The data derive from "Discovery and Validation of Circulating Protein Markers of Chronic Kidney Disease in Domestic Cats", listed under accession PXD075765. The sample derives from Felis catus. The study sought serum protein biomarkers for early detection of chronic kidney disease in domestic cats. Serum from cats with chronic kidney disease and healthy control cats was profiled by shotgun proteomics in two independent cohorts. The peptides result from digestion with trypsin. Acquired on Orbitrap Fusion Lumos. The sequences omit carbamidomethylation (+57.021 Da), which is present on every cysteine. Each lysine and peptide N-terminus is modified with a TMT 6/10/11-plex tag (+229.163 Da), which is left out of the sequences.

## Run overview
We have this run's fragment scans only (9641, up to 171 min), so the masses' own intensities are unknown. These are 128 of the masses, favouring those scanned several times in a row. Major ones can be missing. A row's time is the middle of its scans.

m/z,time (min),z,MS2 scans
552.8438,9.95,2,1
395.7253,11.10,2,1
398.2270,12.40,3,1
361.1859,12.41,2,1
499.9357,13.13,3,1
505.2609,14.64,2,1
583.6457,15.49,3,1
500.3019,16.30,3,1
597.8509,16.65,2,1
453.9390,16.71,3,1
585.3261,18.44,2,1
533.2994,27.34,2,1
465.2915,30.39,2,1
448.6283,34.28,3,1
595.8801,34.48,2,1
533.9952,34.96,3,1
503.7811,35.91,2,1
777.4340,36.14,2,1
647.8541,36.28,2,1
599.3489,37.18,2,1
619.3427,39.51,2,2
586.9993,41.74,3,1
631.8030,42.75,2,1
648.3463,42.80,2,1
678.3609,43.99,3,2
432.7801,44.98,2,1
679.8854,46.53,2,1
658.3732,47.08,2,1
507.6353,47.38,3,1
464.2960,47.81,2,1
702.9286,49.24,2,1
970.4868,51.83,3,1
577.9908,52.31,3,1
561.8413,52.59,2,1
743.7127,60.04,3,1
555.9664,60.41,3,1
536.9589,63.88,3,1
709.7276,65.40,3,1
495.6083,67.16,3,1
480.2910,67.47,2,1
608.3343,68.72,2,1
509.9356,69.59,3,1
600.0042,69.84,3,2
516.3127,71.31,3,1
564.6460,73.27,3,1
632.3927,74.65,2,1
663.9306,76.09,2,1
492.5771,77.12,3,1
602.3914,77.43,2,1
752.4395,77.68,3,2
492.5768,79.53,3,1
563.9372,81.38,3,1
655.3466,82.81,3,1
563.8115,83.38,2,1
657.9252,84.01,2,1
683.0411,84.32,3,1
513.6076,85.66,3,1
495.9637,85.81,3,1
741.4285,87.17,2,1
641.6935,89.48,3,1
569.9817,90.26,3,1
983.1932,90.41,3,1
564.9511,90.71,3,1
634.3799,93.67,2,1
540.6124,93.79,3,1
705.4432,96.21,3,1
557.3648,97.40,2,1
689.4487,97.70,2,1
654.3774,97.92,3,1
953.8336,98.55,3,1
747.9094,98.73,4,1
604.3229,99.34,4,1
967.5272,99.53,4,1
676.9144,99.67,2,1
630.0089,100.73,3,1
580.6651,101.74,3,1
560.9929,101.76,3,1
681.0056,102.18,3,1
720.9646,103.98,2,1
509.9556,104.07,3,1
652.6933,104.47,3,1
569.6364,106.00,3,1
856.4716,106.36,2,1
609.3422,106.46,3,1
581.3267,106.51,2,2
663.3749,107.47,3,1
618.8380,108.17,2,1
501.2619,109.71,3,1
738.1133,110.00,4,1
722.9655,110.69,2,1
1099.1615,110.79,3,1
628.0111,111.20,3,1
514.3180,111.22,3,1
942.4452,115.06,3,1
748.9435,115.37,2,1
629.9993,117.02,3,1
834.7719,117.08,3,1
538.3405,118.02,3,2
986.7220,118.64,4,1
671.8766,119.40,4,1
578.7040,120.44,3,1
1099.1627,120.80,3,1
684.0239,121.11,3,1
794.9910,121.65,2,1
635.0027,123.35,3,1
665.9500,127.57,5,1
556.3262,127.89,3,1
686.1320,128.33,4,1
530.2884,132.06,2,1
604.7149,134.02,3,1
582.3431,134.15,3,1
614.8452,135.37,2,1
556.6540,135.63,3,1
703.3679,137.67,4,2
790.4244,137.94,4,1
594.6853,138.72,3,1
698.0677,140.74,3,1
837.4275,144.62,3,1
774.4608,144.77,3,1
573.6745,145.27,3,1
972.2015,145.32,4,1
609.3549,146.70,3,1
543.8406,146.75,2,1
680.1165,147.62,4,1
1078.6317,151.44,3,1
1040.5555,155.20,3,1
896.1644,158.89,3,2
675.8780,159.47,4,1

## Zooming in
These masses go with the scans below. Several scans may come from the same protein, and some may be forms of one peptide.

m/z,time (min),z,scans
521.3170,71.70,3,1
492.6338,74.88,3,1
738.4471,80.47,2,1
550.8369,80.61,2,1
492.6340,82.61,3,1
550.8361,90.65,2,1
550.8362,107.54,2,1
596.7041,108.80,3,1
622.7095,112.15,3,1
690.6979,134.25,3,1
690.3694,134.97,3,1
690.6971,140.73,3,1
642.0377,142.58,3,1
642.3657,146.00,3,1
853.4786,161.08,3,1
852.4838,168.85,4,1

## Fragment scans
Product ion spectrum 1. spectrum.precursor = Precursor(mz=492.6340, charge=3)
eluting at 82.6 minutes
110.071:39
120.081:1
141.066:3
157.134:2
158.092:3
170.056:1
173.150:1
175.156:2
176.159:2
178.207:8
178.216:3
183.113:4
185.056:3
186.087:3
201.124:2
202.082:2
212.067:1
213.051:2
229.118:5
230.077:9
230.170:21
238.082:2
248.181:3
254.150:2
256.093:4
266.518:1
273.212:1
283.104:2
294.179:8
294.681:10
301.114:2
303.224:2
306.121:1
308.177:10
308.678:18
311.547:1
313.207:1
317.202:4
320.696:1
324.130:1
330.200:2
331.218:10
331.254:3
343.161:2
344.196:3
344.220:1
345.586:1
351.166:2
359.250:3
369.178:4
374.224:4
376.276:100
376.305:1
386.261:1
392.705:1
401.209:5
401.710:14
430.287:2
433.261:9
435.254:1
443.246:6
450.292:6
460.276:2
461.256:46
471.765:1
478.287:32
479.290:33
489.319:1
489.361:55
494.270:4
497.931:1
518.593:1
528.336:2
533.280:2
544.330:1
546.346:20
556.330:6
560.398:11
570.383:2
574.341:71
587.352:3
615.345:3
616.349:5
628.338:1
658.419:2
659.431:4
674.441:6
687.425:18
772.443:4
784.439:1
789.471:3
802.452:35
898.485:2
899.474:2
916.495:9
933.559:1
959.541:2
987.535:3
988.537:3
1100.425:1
Candidates:
1. SGSLLN(deam)NAIK (0.99)
Protein: Alpha-2-macroglobulin (A2M, A0ABI7YCN6)
Peak assignments: 158.09: internal NA-CO; 183.11: internal SL-H2O; 186.09: internal NA; 201.12: internal SL; 202.08: internal N(deam)N-CO; 229.12: internal LN(deam); 230.08: internal N(deam)N; 230.17: intact tag; 301.11: internal N(deam)NA; 317.20: b1; 343.16: internal LN(deam)N; 359.25: y1-NH3; 374.22: b2; 376.28: y1; 433.26: a3; 443.25: b3-H2O; 461.26: b3; 489.36: y2; 546.35: a4; 556.33: b4-H2O; 560.40: y3; 574.34: b4; 659.43: a5; 674.44: y4; 687.43: b5; 772.44: y5-NH3; 784.44: b6-H2O; 789.47: y5; 802.45: b6; 898.49: b7-H2O; 899.47: b7-NH3; 916.50: b7; 959.54: a8; 987.54: b8; 988.54: b8 isotope

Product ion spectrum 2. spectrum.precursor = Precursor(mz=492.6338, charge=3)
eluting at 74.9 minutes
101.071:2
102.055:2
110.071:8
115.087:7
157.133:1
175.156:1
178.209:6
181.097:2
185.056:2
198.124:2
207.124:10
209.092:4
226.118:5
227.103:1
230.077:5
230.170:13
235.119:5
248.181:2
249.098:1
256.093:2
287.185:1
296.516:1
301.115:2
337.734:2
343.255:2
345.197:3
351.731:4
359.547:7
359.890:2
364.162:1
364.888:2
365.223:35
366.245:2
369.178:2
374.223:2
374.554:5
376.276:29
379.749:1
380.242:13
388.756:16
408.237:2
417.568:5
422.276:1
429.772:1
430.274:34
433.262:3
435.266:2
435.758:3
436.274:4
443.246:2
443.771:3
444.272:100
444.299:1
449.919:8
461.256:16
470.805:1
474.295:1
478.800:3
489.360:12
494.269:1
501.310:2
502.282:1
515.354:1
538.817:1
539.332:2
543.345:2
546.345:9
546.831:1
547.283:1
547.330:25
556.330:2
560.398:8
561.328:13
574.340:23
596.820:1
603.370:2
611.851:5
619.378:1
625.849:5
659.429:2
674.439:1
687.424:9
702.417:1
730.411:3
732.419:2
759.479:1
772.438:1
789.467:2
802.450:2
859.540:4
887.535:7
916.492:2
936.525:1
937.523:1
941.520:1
Same precursor as scan 1, but 8 min earlier. Recurring here: that scan's b5, b6, b7, y1, y2, y3, y4 and y5.
Candidates:
1. SGSLLN(deam)NAIK (0.98)
Protein: Alpha-2-macroglobulin (A2M, A0ABI7YCN6)
Peak assignments: 230.17: intact tag; 301.12: internal N(deam)NA; 374.22: b2; 376.28: y1; 433.26: a3; 443.25: b3-H2O; 461.26: b3; 489.36: y2; 546.35: a4; 556.33: b4-H2O; 560.40: y3; 574.34: b4; 659.43: a5; 674.44: y4; 687.42: b5; 772.44: y5-NH3; 789.47: y5; 802.45: b6; 916.49: b7

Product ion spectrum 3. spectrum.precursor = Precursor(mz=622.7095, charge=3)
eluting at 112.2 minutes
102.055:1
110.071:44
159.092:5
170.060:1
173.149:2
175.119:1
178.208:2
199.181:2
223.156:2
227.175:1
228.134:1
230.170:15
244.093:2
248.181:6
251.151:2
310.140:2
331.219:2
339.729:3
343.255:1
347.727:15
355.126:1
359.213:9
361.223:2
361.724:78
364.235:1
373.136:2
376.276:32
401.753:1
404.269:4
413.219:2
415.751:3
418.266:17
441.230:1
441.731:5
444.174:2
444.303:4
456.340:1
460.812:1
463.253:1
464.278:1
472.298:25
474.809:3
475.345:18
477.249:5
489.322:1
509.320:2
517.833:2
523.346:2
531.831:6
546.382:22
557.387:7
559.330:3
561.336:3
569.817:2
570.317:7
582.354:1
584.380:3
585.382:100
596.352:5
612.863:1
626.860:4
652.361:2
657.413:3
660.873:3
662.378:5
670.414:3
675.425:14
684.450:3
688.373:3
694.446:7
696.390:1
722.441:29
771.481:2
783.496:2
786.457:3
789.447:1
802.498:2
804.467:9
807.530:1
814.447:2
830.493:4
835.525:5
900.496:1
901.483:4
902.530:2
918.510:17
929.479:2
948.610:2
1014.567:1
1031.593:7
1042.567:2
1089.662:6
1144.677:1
Candidates:
1. ELLHLLNEEAVK (0.99)
Protein: Alpha-2-macroglobulin (A2M, A0ABI7YCN6)
Peak assignments: 102.06: E immonium; 110.07: H immonium; 199.18: internal LL-CO; 223.16: internal LH-CO; 227.18: internal LL; 228.13: internal LN; 230.17: intact tag; 244.09: internal NE; 251.15: internal LH; 331.22: a1; 355.13: internal NEE-H2O; 359.21: b1; 361.72: b4^2+; 364.24: internal LLH; 373.14: internal NEE; 376.28: y1; 418.27: b5^2+; 444.17: internal NEEA; 444.30: a2; 472.30: b2; 474.81: b6^2+; 475.35: y2; 531.83: b7^2+; 546.38: y3; 557.39: a3; 585.38: b3; 596.35: b8^2+; 652.36: b9-NH3^2+; 657.41: y4-H2O; 660.87: b9^2+; 675.43: y4; 694.45: a4; 696.39: b10^2+; 722.44: b4; 786.46: y5-H2O; 804.47: y5; 807.53: a5; 835.53: b5; 900.50: y6-H2O; 901.48: y6-NH3; 918.51: y6; 948.61: b6; 1014.57: y7-NH3; 1031.59: y7; 1144.68: y8

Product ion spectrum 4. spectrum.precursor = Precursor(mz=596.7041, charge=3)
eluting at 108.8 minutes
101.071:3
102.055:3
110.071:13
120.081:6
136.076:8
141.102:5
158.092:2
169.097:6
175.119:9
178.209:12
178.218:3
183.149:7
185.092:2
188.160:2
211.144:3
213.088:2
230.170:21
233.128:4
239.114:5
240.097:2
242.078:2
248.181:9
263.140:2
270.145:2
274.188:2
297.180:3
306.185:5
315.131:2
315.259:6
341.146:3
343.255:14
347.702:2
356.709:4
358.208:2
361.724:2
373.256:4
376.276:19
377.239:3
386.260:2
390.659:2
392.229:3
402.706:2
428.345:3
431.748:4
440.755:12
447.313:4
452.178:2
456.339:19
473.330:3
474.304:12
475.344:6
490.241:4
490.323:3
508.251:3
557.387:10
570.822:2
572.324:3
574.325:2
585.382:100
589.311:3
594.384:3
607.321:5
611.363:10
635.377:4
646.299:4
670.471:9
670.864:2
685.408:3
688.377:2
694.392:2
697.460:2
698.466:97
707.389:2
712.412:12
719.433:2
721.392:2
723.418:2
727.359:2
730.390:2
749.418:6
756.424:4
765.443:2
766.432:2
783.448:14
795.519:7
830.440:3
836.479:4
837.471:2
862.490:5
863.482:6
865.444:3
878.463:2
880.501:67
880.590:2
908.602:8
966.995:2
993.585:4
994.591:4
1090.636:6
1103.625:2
Candidates:
1. LLEIPLPATHTVVR (0.99)
Protein: Alpha-2-macroglobulin (A2M, A0ABI7YCN6)
Peak assignments: 102.06: E immonium; 110.07: H immonium; 141.10: internal PA-CO; 158.09: y1-NH3; 169.10: internal PA; 175.12: y1; 183.15: internal IP-CO; 211.14: internal IP; 230.17: intact tag; 239.11: internal TH; 270.15: internal PAT; 274.19: y2; 297.18: y5-H2O^2+; 306.19: y5^2+; 315.26: a1; 343.26: b1; 347.70: y6-H2O^2+; 356.71: y6^2+; 373.26: y3; 392.23: y7^2+; 428.35: a2; 431.75: y8-H2O^2+; 440.76: y8^2+; 456.34: b2; 474.30: y4; 508.25: internal PATHT; 557.39: a3; 585.38: b3; 607.32: internal PATHTV; 611.36: y5; 670.47: a4; 698.47: b4; 712.41: y6; 765.44: y7-H2O; 783.45: y7; 795.52: b5; 862.49: y8-H2O; 863.48: y8-NH3; 880.50: y8; 908.60: b6; 993.59: y9; 994.59: y9 isotope; 1090.64: y10

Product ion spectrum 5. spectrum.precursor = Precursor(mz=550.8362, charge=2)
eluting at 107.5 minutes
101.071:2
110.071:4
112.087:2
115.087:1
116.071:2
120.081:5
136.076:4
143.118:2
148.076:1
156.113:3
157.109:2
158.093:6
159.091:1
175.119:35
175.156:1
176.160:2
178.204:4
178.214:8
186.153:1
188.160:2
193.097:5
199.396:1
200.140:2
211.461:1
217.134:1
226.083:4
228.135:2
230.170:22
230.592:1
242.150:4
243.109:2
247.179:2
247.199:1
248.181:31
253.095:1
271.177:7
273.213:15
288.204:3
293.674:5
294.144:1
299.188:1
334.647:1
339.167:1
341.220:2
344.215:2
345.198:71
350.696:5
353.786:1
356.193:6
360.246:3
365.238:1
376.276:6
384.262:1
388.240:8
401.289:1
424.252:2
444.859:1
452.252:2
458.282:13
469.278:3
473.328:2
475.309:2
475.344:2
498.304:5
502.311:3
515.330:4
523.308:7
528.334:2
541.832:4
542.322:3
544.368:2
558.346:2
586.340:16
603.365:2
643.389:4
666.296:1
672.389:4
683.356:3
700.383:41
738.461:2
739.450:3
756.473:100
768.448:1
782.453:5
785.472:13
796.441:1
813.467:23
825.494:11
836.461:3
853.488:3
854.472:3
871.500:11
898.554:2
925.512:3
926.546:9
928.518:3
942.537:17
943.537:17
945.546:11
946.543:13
Candidates:
1. N(deam)LQNLLR (0.50)
2. N(deam)IQNLLR (0.50)
Protein: Alpha-2-macroglobulin (A2M, A0ABI7YCN6)
Peak assignments under the best match: 101.07: Q immonium; 112.09: R-NH3 immonium; 157.11: y1-H2O; 158.09: y1-NH3; 175.12: y1; 200.14: internal NL-CO; 228.14: internal NL; 230.17: intact tag; 242.15: internal LQ; 243.11: internal QN; 271.18: y2-NH3; 288.20: y2; 341.22: internal NLL; 345.20: b1; 356.19: internal LQN; 384.26: y3-NH3; 401.29: y3; 458.28: b2; 469.28: internal LQNL; 498.30: y4-NH3; 515.33: y4; 541.83: prec-H2O^2+; 542.32: prec-NH3^2+; 558.35: a3; 586.34: b3; 643.39: y5; 672.39: a4; 683.36: b4-NH3; 700.38: b4; 739.45: y6-NH3; 756.47: y6; 785.47: a5; 796.44: b5-NH3; 813.47: b5; 898.55: a6; 926.55: b6

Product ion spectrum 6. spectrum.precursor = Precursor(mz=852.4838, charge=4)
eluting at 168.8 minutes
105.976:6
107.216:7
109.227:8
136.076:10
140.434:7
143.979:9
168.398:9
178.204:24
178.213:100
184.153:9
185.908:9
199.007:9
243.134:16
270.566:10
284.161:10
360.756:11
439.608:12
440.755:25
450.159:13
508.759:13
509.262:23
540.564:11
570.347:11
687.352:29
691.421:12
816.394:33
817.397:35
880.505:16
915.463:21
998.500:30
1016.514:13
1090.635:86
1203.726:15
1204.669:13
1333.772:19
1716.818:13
Relative to scan 4, this peptide measures about 1618.82 Da heavier. Shared peaks include that scan's y8, y8^2+ and y10.
Candidates:
1. GGVEDEVTLSAYITIALLEIPLPATHTVVR (0.60)
Protein: Alpha-2-macroglobulin (A2M, A0ABI7YCN6), if the peptide is right
Peak assignments: 136.08: Y immonium; 440.76: y8^2+; 687.35: b5; 816.39: b6; 880.51: y8; 915.46: b7; 998.50: b8-H2O; 1016.51: b8; 1090.64: y10; 1203.73: y11

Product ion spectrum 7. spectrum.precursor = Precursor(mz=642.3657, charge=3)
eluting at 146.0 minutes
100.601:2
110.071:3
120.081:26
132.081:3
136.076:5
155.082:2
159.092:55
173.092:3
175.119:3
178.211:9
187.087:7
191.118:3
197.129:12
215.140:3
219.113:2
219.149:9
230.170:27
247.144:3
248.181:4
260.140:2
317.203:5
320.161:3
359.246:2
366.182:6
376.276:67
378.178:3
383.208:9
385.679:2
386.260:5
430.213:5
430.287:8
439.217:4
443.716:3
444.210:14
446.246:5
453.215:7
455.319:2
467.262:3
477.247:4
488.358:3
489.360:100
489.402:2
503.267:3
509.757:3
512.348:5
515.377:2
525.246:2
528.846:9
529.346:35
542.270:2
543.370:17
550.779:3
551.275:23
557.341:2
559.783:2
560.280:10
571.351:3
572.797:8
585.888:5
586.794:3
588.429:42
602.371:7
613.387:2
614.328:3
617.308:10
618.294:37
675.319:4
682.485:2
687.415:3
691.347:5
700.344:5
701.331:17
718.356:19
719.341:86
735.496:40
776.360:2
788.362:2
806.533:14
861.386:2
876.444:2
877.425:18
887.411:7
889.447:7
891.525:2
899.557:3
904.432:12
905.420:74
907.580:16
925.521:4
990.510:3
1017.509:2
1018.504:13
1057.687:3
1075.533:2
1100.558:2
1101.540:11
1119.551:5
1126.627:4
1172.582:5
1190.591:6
Candidates:
1. SEGN(deam)TWLTAFVLK (0.99)
Protein: Alpha-2-macroglobulin (A2M, A0ABI7YCN6)
Peak assignments: 120.08: F immonium; 155.08: internal TA-H2O; 159.09: W immonium; 173.09: internal TA; 191.12: internal AF-CO; 197.13: internal LT-H2O; 215.14: internal LT; 219.11: internal AF; 219.15: internal FV-CO; 230.17: intact tag; 247.14: internal FV; 317.20: b1; 320.16: internal TAF; 359.25: y1-NH3; 376.28: y1; 446.25: b2; 489.36: y2; 503.27: b3; 588.43: y3; 618.29: b4; 691.35: a5; 701.33: b5-H2O; 719.34: b5; 735.50: y4; 806.53: y5; 877.43: a6; 887.41: b6-H2O; 905.42: b6; 907.58: y6; 990.51: a7; 1018.50: b7; 1101.54: b8-H2O; 1119.55: b8; 1172.58: b9-H2O; 1190.59: b9

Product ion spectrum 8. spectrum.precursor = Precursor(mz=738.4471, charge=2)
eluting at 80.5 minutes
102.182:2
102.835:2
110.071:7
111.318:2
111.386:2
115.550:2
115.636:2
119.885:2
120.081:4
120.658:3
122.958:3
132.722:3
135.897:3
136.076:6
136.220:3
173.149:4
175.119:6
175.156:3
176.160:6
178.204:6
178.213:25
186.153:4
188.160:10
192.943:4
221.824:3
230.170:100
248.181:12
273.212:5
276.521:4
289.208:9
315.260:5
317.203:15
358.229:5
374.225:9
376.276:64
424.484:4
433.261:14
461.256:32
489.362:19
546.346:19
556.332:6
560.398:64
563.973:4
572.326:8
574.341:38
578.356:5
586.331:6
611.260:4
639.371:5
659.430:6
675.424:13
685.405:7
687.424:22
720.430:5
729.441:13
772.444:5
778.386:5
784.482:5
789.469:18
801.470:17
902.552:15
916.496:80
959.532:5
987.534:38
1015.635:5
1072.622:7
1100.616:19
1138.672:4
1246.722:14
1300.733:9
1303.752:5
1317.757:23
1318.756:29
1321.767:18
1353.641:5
The same neutral mass as scan 2, at another charge, but 6 min later. A modification may sit on another residue here, which would move the fragments between the two sites. Shared peaks include that scan's b3, b4, b5, b7, y1, y2, y3 and y5.
Candidates:
1. SGSLLNN(deam)AIK (0.99)
Protein: Alpha-2-macroglobulin (A2M, A0ABI7YCN6)
Peak assignments: 230.17: intact tag; 289.21: a1; 317.20: b1; 374.23: b2; 376.28: y1; 433.26: a3; 461.26: b3; 489.36: y2; 546.35: a4; 556.33: b4-H2O; 560.40: y3; 574.34: b4; 659.43: a5; 675.42: y4; 687.42: b5; 729.44: prec-H2O^2+; 772.44: y5-NH3; 789.47: y5; 801.47: b6; 902.55: y6; 916.50: b7; 959.53: a8; 987.53: b8; 1015.64: y7; 1072.62: a9; 1100.62: b9

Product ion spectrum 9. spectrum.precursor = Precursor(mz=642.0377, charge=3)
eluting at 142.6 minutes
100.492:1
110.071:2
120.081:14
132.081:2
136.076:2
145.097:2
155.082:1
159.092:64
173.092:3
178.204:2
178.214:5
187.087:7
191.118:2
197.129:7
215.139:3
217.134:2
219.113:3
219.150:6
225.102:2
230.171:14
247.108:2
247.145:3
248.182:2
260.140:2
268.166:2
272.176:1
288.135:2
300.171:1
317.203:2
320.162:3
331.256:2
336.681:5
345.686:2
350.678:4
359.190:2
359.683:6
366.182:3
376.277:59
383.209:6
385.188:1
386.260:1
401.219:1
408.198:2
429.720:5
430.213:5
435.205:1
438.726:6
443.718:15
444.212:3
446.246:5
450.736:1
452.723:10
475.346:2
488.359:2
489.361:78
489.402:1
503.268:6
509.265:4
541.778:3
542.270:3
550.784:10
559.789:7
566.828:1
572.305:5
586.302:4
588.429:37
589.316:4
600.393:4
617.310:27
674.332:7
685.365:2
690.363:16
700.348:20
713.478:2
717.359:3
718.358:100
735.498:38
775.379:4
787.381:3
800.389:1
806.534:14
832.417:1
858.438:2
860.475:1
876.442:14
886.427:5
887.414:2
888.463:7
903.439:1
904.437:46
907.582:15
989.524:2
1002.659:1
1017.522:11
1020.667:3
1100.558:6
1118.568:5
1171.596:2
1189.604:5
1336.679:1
Compared with scan 7, this peptide measures about 0.98 Da lighter. Shared peaks include scan 7's b2, b3, y1, y2, y3, y4, y5 and y6. Moved by the same mass: scan 7's b4 to 617.31, b5 to 718.36, b6 to 904.44, b7 to 1017.52, b8 to 1118.57.
Candidates:
1. SEGNTWLTAFVLK (0.99)
Protein: Alpha-2-macroglobulin (A2M, A0ABI7YCN6)
Peak assignments: 120.08: F immonium; 145.10: internal TA-CO; 155.08: internal TA-H2O; 159.09: W immonium; 173.09: internal TA; 191.12: internal AF-CO; 197.13: internal LT-H2O; 215.14: internal LT; 219.11: internal AF; 219.15: internal FV-CO; 230.17: intact tag; 247.15: internal FV; 260.14: internal TW-CO; 272.18: internal WL-CO; 288.14: internal TW; 300.17: internal WL; 317.20: b1; 320.16: internal TAF; 376.28: y1; 383.21: internal TWL-H2O; 401.22: internal TWL; 446.25: b2; 489.36: y2; 503.27: b3; 588.43: y3; 589.32: a4; 617.31: b4; 690.36: a5; 700.35: b5-H2O; 718.36: b5; 735.50: y4; 806.53: y5; 876.44: a6; 886.43: b6-H2O; 887.41: b6-NH3; 904.44: b6; 907.58: y6; 989.52: a7; 1002.66: y7-H2O; 1017.52: b7; 1020.67: y7; 1100.56: b8-H2O; 1118.57: b8; 1171.60: b9-H2O; 1189.60: b9; 1336.68: b10

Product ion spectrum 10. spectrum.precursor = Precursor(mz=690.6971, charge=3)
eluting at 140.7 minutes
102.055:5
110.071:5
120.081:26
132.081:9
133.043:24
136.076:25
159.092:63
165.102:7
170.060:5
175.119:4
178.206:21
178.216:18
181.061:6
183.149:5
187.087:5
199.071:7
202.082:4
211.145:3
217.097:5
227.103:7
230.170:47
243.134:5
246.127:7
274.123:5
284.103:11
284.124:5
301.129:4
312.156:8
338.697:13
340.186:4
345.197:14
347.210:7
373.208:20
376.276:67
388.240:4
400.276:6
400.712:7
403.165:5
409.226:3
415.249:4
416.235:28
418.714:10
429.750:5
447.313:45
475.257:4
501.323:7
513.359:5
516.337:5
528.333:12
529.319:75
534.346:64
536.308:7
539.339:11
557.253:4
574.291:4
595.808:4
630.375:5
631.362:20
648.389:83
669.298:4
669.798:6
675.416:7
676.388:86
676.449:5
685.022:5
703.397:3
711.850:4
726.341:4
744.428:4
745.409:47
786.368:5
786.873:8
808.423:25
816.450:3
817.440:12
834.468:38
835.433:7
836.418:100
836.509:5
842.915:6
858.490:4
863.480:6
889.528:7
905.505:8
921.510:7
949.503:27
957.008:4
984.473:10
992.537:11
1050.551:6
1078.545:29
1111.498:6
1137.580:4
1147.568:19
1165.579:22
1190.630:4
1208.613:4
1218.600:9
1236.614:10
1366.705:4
Candidates:
1. N(deam)ALFCLESAWNSAK (0.99)
Protein: Alpha-2-macroglobulin (A2M, A0ABI7YCN6)
Peak assignments: 102.06: E immonium; 120.08: F immonium; 133.04: C(cam) immonium; 159.09: W immonium; 202.08: internal NS; 230.17: intact tag; 243.13: internal LE; 246.13: internal CL-CO; 274.12: internal CL; 301.13: internal WN; 345.20: b1; 376.28: y1; 388.24: a2; 403.17: internal CLE; 409.23: y5-NH3^2+; 416.24: b2; 447.31: y2; 501.32: a3; 516.34: y3-H2O; 529.32: b3; 534.35: y3; 630.38: y4-H2O; 631.36: y4-NH3; 648.39: y4; 676.39: b4; 685.02: prec-NH3^3+; 808.42: a5; 816.45: y5-H2O; 817.44: y5-NH3; 834.47: y5; 836.42: b5; 905.51: y6; 921.51: a6; 949.50: b6; 992.54: y7; 1050.55: a7; 1078.55: b7; 1137.58: a8; 1147.57: b8-H2O; 1165.58: b8; 1208.61: a9; 1218.60: b9-H2O; 1236.61: b9

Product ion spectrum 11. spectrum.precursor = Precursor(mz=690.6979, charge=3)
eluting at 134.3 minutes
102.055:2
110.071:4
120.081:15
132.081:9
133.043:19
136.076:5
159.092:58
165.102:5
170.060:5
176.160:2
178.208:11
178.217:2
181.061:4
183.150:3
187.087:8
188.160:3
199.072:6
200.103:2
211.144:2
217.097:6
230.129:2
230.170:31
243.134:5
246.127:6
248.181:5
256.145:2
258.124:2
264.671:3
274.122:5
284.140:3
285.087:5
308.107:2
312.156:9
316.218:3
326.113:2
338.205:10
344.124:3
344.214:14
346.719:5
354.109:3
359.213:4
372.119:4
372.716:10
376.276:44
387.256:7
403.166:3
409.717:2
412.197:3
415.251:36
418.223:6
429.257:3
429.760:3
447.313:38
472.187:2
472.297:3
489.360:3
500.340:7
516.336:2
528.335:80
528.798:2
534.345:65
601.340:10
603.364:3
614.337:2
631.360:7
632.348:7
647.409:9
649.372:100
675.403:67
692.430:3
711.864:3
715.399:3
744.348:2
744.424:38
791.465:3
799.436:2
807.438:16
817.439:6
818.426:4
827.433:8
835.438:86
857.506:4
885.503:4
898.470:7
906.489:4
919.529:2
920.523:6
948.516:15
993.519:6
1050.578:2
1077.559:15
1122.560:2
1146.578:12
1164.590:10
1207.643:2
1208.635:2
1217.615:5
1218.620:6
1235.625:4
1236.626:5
The same precursor as scan 10, but 6 min earlier. A modification may sit on another residue here, which would move the fragments between the two sites. Recurring here: scan 10's y1, y2 and y3.
Candidates:
1. NALFCLESAWN(deam)SAK (0.99)
Protein: Alpha-2-macroglobulin (A2M, A0ABI7YCN6)
Peak assignments: 102.06: E immonium; 120.08: F immonium; 133.04: C(cam) immonium; 159.09: W immonium; 230.13: internal AW-CO; 230.17: intact tag; 243.13: internal LE; 246.13: internal CL-CO; 258.12: internal AW; 274.12: internal CL; 308.11: internal FC; 316.22: a1; 344.21: b1; 376.28: y1; 387.26: a2; 403.17: internal CLE; 409.72: y5-NH3^2+; 415.25: b2; 447.31: y2; 500.34: a3; 516.34: y3-H2O; 528.34: b3; 534.35: y3; 631.36: y4-H2O; 632.35: y4-NH3; 647.41: a4; 649.37: y4; 675.40: b4; 807.44: a5; 818.43: y5-NH3; 835.44: b5; 906.49: y6; 920.52: a6; 948.52: b6; 993.52: y7; 1077.56: b7; 1122.56: y8; 1146.58: b8-H2O; 1164.59: b8; 1207.64: a9; 1217.62: b9-H2O; 1218.62: b9-H2O isotope; 1235.63: b9; 1236.63: b9 isotope

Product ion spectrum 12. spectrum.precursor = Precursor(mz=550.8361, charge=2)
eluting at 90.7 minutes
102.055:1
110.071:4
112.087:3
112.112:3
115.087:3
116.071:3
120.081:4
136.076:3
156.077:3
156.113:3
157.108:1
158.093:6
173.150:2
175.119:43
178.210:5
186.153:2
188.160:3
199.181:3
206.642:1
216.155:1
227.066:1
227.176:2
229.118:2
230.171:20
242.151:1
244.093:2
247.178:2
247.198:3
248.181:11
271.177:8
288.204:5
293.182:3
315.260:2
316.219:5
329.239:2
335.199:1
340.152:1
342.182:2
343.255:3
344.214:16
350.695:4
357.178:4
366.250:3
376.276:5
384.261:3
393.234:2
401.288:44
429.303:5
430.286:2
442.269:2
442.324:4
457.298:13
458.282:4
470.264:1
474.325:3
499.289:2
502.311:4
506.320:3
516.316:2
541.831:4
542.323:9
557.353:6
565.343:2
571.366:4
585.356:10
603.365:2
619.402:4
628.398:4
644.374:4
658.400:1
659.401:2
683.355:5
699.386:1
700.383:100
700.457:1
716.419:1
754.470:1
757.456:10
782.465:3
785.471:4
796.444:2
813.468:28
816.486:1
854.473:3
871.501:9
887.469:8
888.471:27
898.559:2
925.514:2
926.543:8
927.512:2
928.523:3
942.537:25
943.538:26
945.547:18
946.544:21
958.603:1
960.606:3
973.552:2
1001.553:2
Candidates:
1. NLQN(deam)LLR (0.50)
2. NIQN(deam)LLR (0.50)
Protein: Alpha-2-macroglobulin (A2M, A0ABI7YCN6)
Peak assignments under the best match: 112.09: R-NH3 immonium; 157.11: y1-H2O; 158.09: y1-NH3; 175.12: y1; 199.18: internal LL-CO; 227.18: internal LL; 229.12: internal N(deam)L; 230.17: intact tag; 242.15: internal LQ; 244.09: internal QN(deam); 271.18: y2-NH3; 288.20: y2; 316.22: a1; 344.21: b1; 357.18: internal LQN(deam); 384.26: y3-NH3; 401.29: y3; 429.30: a2; 457.30: b2; 470.26: internal LQN(deam)L; 499.29: y4-NH3; 516.32: y4; 541.83: prec-H2O^2+; 542.32: prec-NH3^2+; 585.36: b3; 644.37: y5; 683.36: b4-NH3; 700.38: b4; 757.46: y6; 785.47: a5; 796.44: b5-NH3; 813.47: b5; 898.56: a6; 926.54: b6

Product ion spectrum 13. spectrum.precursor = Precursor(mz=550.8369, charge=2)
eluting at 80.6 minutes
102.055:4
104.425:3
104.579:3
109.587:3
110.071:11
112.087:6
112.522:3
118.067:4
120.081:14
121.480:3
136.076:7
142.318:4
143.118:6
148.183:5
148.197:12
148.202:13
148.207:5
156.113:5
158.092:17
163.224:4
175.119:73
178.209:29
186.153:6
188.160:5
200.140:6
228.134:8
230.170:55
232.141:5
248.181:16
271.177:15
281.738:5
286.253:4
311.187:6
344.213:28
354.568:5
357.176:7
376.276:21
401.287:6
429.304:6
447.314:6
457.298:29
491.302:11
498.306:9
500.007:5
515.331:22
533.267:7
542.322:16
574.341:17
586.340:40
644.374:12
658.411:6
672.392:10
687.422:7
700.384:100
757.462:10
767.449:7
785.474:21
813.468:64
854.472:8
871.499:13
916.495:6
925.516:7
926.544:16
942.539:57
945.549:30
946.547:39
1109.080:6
Candidates:
1. NLQ(deam)NLLR (0.50)
2. NIQ(deam)NLLR (0.50)
Protein: Alpha-2-macroglobulin (A2M, A0ABI7YCN6)
Peak assignments under the best match: 112.09: R-NH3 immonium; 158.09: y1-NH3; 175.12: y1; 200.14: internal NL-CO; 228.13: internal NL; 230.17: intact tag; 271.18: y2-NH3; 344.21: b1; 357.18: internal LQ(deam)N; 401.29: y3; 429.30: a2; 457.30: b2; 498.31: y4-NH3; 515.33: y4; 542.32: prec-NH3^2+; 586.34: b3; 644.37: y5; 672.39: a4; 700.38: b4; 757.46: y6; 785.47: a5; 813.47: b5; 926.54: b6

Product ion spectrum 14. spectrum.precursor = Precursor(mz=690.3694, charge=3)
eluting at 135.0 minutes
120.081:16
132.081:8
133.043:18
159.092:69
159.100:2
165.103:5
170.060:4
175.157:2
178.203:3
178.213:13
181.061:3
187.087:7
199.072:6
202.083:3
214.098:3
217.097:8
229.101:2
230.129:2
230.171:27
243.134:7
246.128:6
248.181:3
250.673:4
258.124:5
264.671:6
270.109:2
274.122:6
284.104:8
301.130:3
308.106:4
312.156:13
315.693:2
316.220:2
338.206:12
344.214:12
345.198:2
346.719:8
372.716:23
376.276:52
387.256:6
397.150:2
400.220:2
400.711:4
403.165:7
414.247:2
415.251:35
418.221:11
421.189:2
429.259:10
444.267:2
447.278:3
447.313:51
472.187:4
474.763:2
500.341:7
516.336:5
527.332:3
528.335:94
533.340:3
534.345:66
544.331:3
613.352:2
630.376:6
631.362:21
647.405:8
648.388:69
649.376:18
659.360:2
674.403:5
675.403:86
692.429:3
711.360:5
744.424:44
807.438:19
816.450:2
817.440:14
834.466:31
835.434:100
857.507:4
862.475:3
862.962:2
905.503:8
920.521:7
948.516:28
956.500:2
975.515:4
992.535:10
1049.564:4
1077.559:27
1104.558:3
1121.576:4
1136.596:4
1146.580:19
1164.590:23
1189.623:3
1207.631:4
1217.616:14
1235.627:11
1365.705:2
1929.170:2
Against scan 10, the neutral mass is about 0.98 Da lighter. Recurring here: that scan's y1, y2, y3, y4, y5, y6 and y7. Moved by the same mass: that scan's b1 to 344.21, b2 to 415.25, b3 to 528.34, b4 to 675.40, b5 to 835.43.
Candidates:
1. NALFCLESAWNSAK (0.99)
Protein: Alpha-2-macroglobulin (A2M, A0ABI7YCN6)
Peak assignments: 120.08: F immonium; 133.04: C(cam) immonium; 159.09: W immonium; 202.08: internal NS; 230.13: internal AW-CO; 230.17: intact tag; 243.13: internal LE; 246.13: internal CL-CO; 258.12: internal AW; 274.12: internal CL; 301.13: internal WN; 308.11: internal FC; 315.69: y4-H2O^2+; 316.22: a1; 344.21: b1; 376.28: y1; 387.26: a2; 403.17: internal CLE; 415.25: b2; 421.19: internal LFC; 447.31: y2; 500.34: a3; 516.34: y3-H2O; 528.34: b3; 534.35: y3; 630.38: y4-H2O; 631.36: y4-NH3; 647.41: a4; 648.39: y4; 675.40: b4; 807.44: a5; 816.45: y5-H2O; 817.44: y5-NH3; 834.47: y5; 835.43: b5; 905.50: y6; 920.52: a6; 948.52: b6; 975.52: y7-NH3; 992.54: y7; 1049.56: a7; 1077.56: b7; 1104.56: y8-NH3; 1121.58: y8; 1136.60: a8; 1146.58: b8-H2O; 1164.59: b8; 1207.63: a9; 1217.62: b9-H2O; 1235.63: b9

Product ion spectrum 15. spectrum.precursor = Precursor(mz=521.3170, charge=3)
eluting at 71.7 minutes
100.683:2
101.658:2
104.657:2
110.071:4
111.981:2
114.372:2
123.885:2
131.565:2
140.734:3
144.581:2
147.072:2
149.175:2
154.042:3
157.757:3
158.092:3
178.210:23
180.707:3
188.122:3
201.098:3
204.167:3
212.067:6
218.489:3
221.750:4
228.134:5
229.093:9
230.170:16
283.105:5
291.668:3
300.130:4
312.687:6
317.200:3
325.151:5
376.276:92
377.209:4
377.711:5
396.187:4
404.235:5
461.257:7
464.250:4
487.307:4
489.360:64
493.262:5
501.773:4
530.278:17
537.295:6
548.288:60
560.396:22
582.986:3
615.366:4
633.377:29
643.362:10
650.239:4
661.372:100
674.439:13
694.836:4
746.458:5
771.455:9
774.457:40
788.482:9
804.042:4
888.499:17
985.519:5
Against scan 1, this peptide measures about 86.05 Da heavier. Recurring here: that scan's b1, y1, y2, y3 and y4. Shifted by that mass: scan 1's b6 to 888.50 (b7 here).
Candidates:
1. SSGSLLNNAIK (0.99)
Protein: Alpha-2-macroglobulin (A2M, A0ABI7YCN6)
Peak assignments: 201.10: internal NN-CO; 228.13: internal LN; 229.09: internal NN; 230.17: intact tag; 300.13: internal NNA; 317.20: b1; 376.28: y1; 404.24: b2; 461.26: b3; 489.36: y2; 530.28: b4-H2O; 548.29: b4; 560.40: y3; 633.38: a5; 643.36: b5-H2O; 661.37: b5; 674.44: y4; 746.46: a6; 771.46: y5-NH3; 774.46: b6; 788.48: y5; 888.50: b7; 985.52: b8-NH3

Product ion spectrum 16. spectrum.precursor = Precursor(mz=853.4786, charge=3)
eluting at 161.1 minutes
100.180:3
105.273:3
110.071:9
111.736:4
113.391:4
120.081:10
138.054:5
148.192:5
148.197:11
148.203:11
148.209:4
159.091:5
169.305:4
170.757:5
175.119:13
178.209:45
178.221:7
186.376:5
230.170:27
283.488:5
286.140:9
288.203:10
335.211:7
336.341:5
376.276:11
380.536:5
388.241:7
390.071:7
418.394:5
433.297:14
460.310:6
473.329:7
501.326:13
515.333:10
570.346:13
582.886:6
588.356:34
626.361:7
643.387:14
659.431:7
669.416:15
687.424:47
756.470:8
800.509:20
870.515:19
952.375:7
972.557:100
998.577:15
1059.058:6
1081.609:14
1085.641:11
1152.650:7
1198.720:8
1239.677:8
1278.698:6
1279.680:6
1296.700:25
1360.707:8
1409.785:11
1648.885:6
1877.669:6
Candidates:
1. ASISVLGDILGSAM(ox)QNIQNLLR (0.99)
Protein: Alpha-2-macroglobulin (A2M, A0ABI7YCN6)
Peak assignments: 175.12: y1; 230.17: intact tag; 286.14: internal LGD; 288.20: y2; 388.24: b2; 473.33: a3; 501.33: b3; 515.33: y4; 570.35: b4-H2O; 588.36: b4; 626.36: y5-NH3; 643.39: y5; 659.43: a5; 669.42: b5-H2O; 687.42: b5; 756.47: y6; 800.51: b6; 870.52: y7; 972.56: b8; 998.58: y8; 1081.61: y9-CH4SO; 1085.64: b9; 1152.65: y10-CH4SO; 1198.72: b10; 1239.68: y11-CH4SO; 1296.70: y12-CH4SO; 1360.71: y12; 1409.79: y13-CH4SO

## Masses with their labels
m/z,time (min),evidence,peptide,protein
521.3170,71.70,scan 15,SSGSLLNNAIK,A2M
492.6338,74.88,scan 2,SGSLLN(deam)NAIK,A2M
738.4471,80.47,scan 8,SGSLLNN(deam)AIK,A2M
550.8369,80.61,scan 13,NLQ(deam)NLLR (I or L uncertain),A2M
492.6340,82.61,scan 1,SGSLLN(deam)NAIK,A2M
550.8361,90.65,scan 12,NLQN(deam)LLR (I or L uncertain),A2M
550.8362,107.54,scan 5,N(deam)LQNLLR (I or L uncertain),A2M
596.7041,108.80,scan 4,LLEIPLPATHTVVR,A2M
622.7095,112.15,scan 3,ELLHLLNEEAVK,A2M
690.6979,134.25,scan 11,NALFCLESAWN(deam)SAK,A2M
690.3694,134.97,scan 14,NALFCLESAWNSAK,A2M
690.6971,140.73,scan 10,N(deam)ALFCLESAWNSAK,A2M
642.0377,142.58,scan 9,SEGNTWLTAFVLK,A2M
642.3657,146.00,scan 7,SEGN(deam)TWLTAFVLK,A2M
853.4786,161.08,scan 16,ASISVLGDILGSAM(ox)QNIQNLLR,A2M
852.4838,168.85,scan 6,GGVEDEVTLSAYITIALLEIPLPATHTVVR (uncertain),"A2M, if the peptide is right"

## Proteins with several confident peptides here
- Scans 1, 2, 3, 4, 5, 7, 8, 9, 10, 11, 12, 13, 14, 15 and 16: 8 peptides of Alpha-2-macroglobulin (A2M, A0ABI7YCN6). These scans cover residues 936-957, 1025-1037, 1072-1082, 1099-1126 and 1155-1166 of its 1464 residues. Scan 6 may belong here too.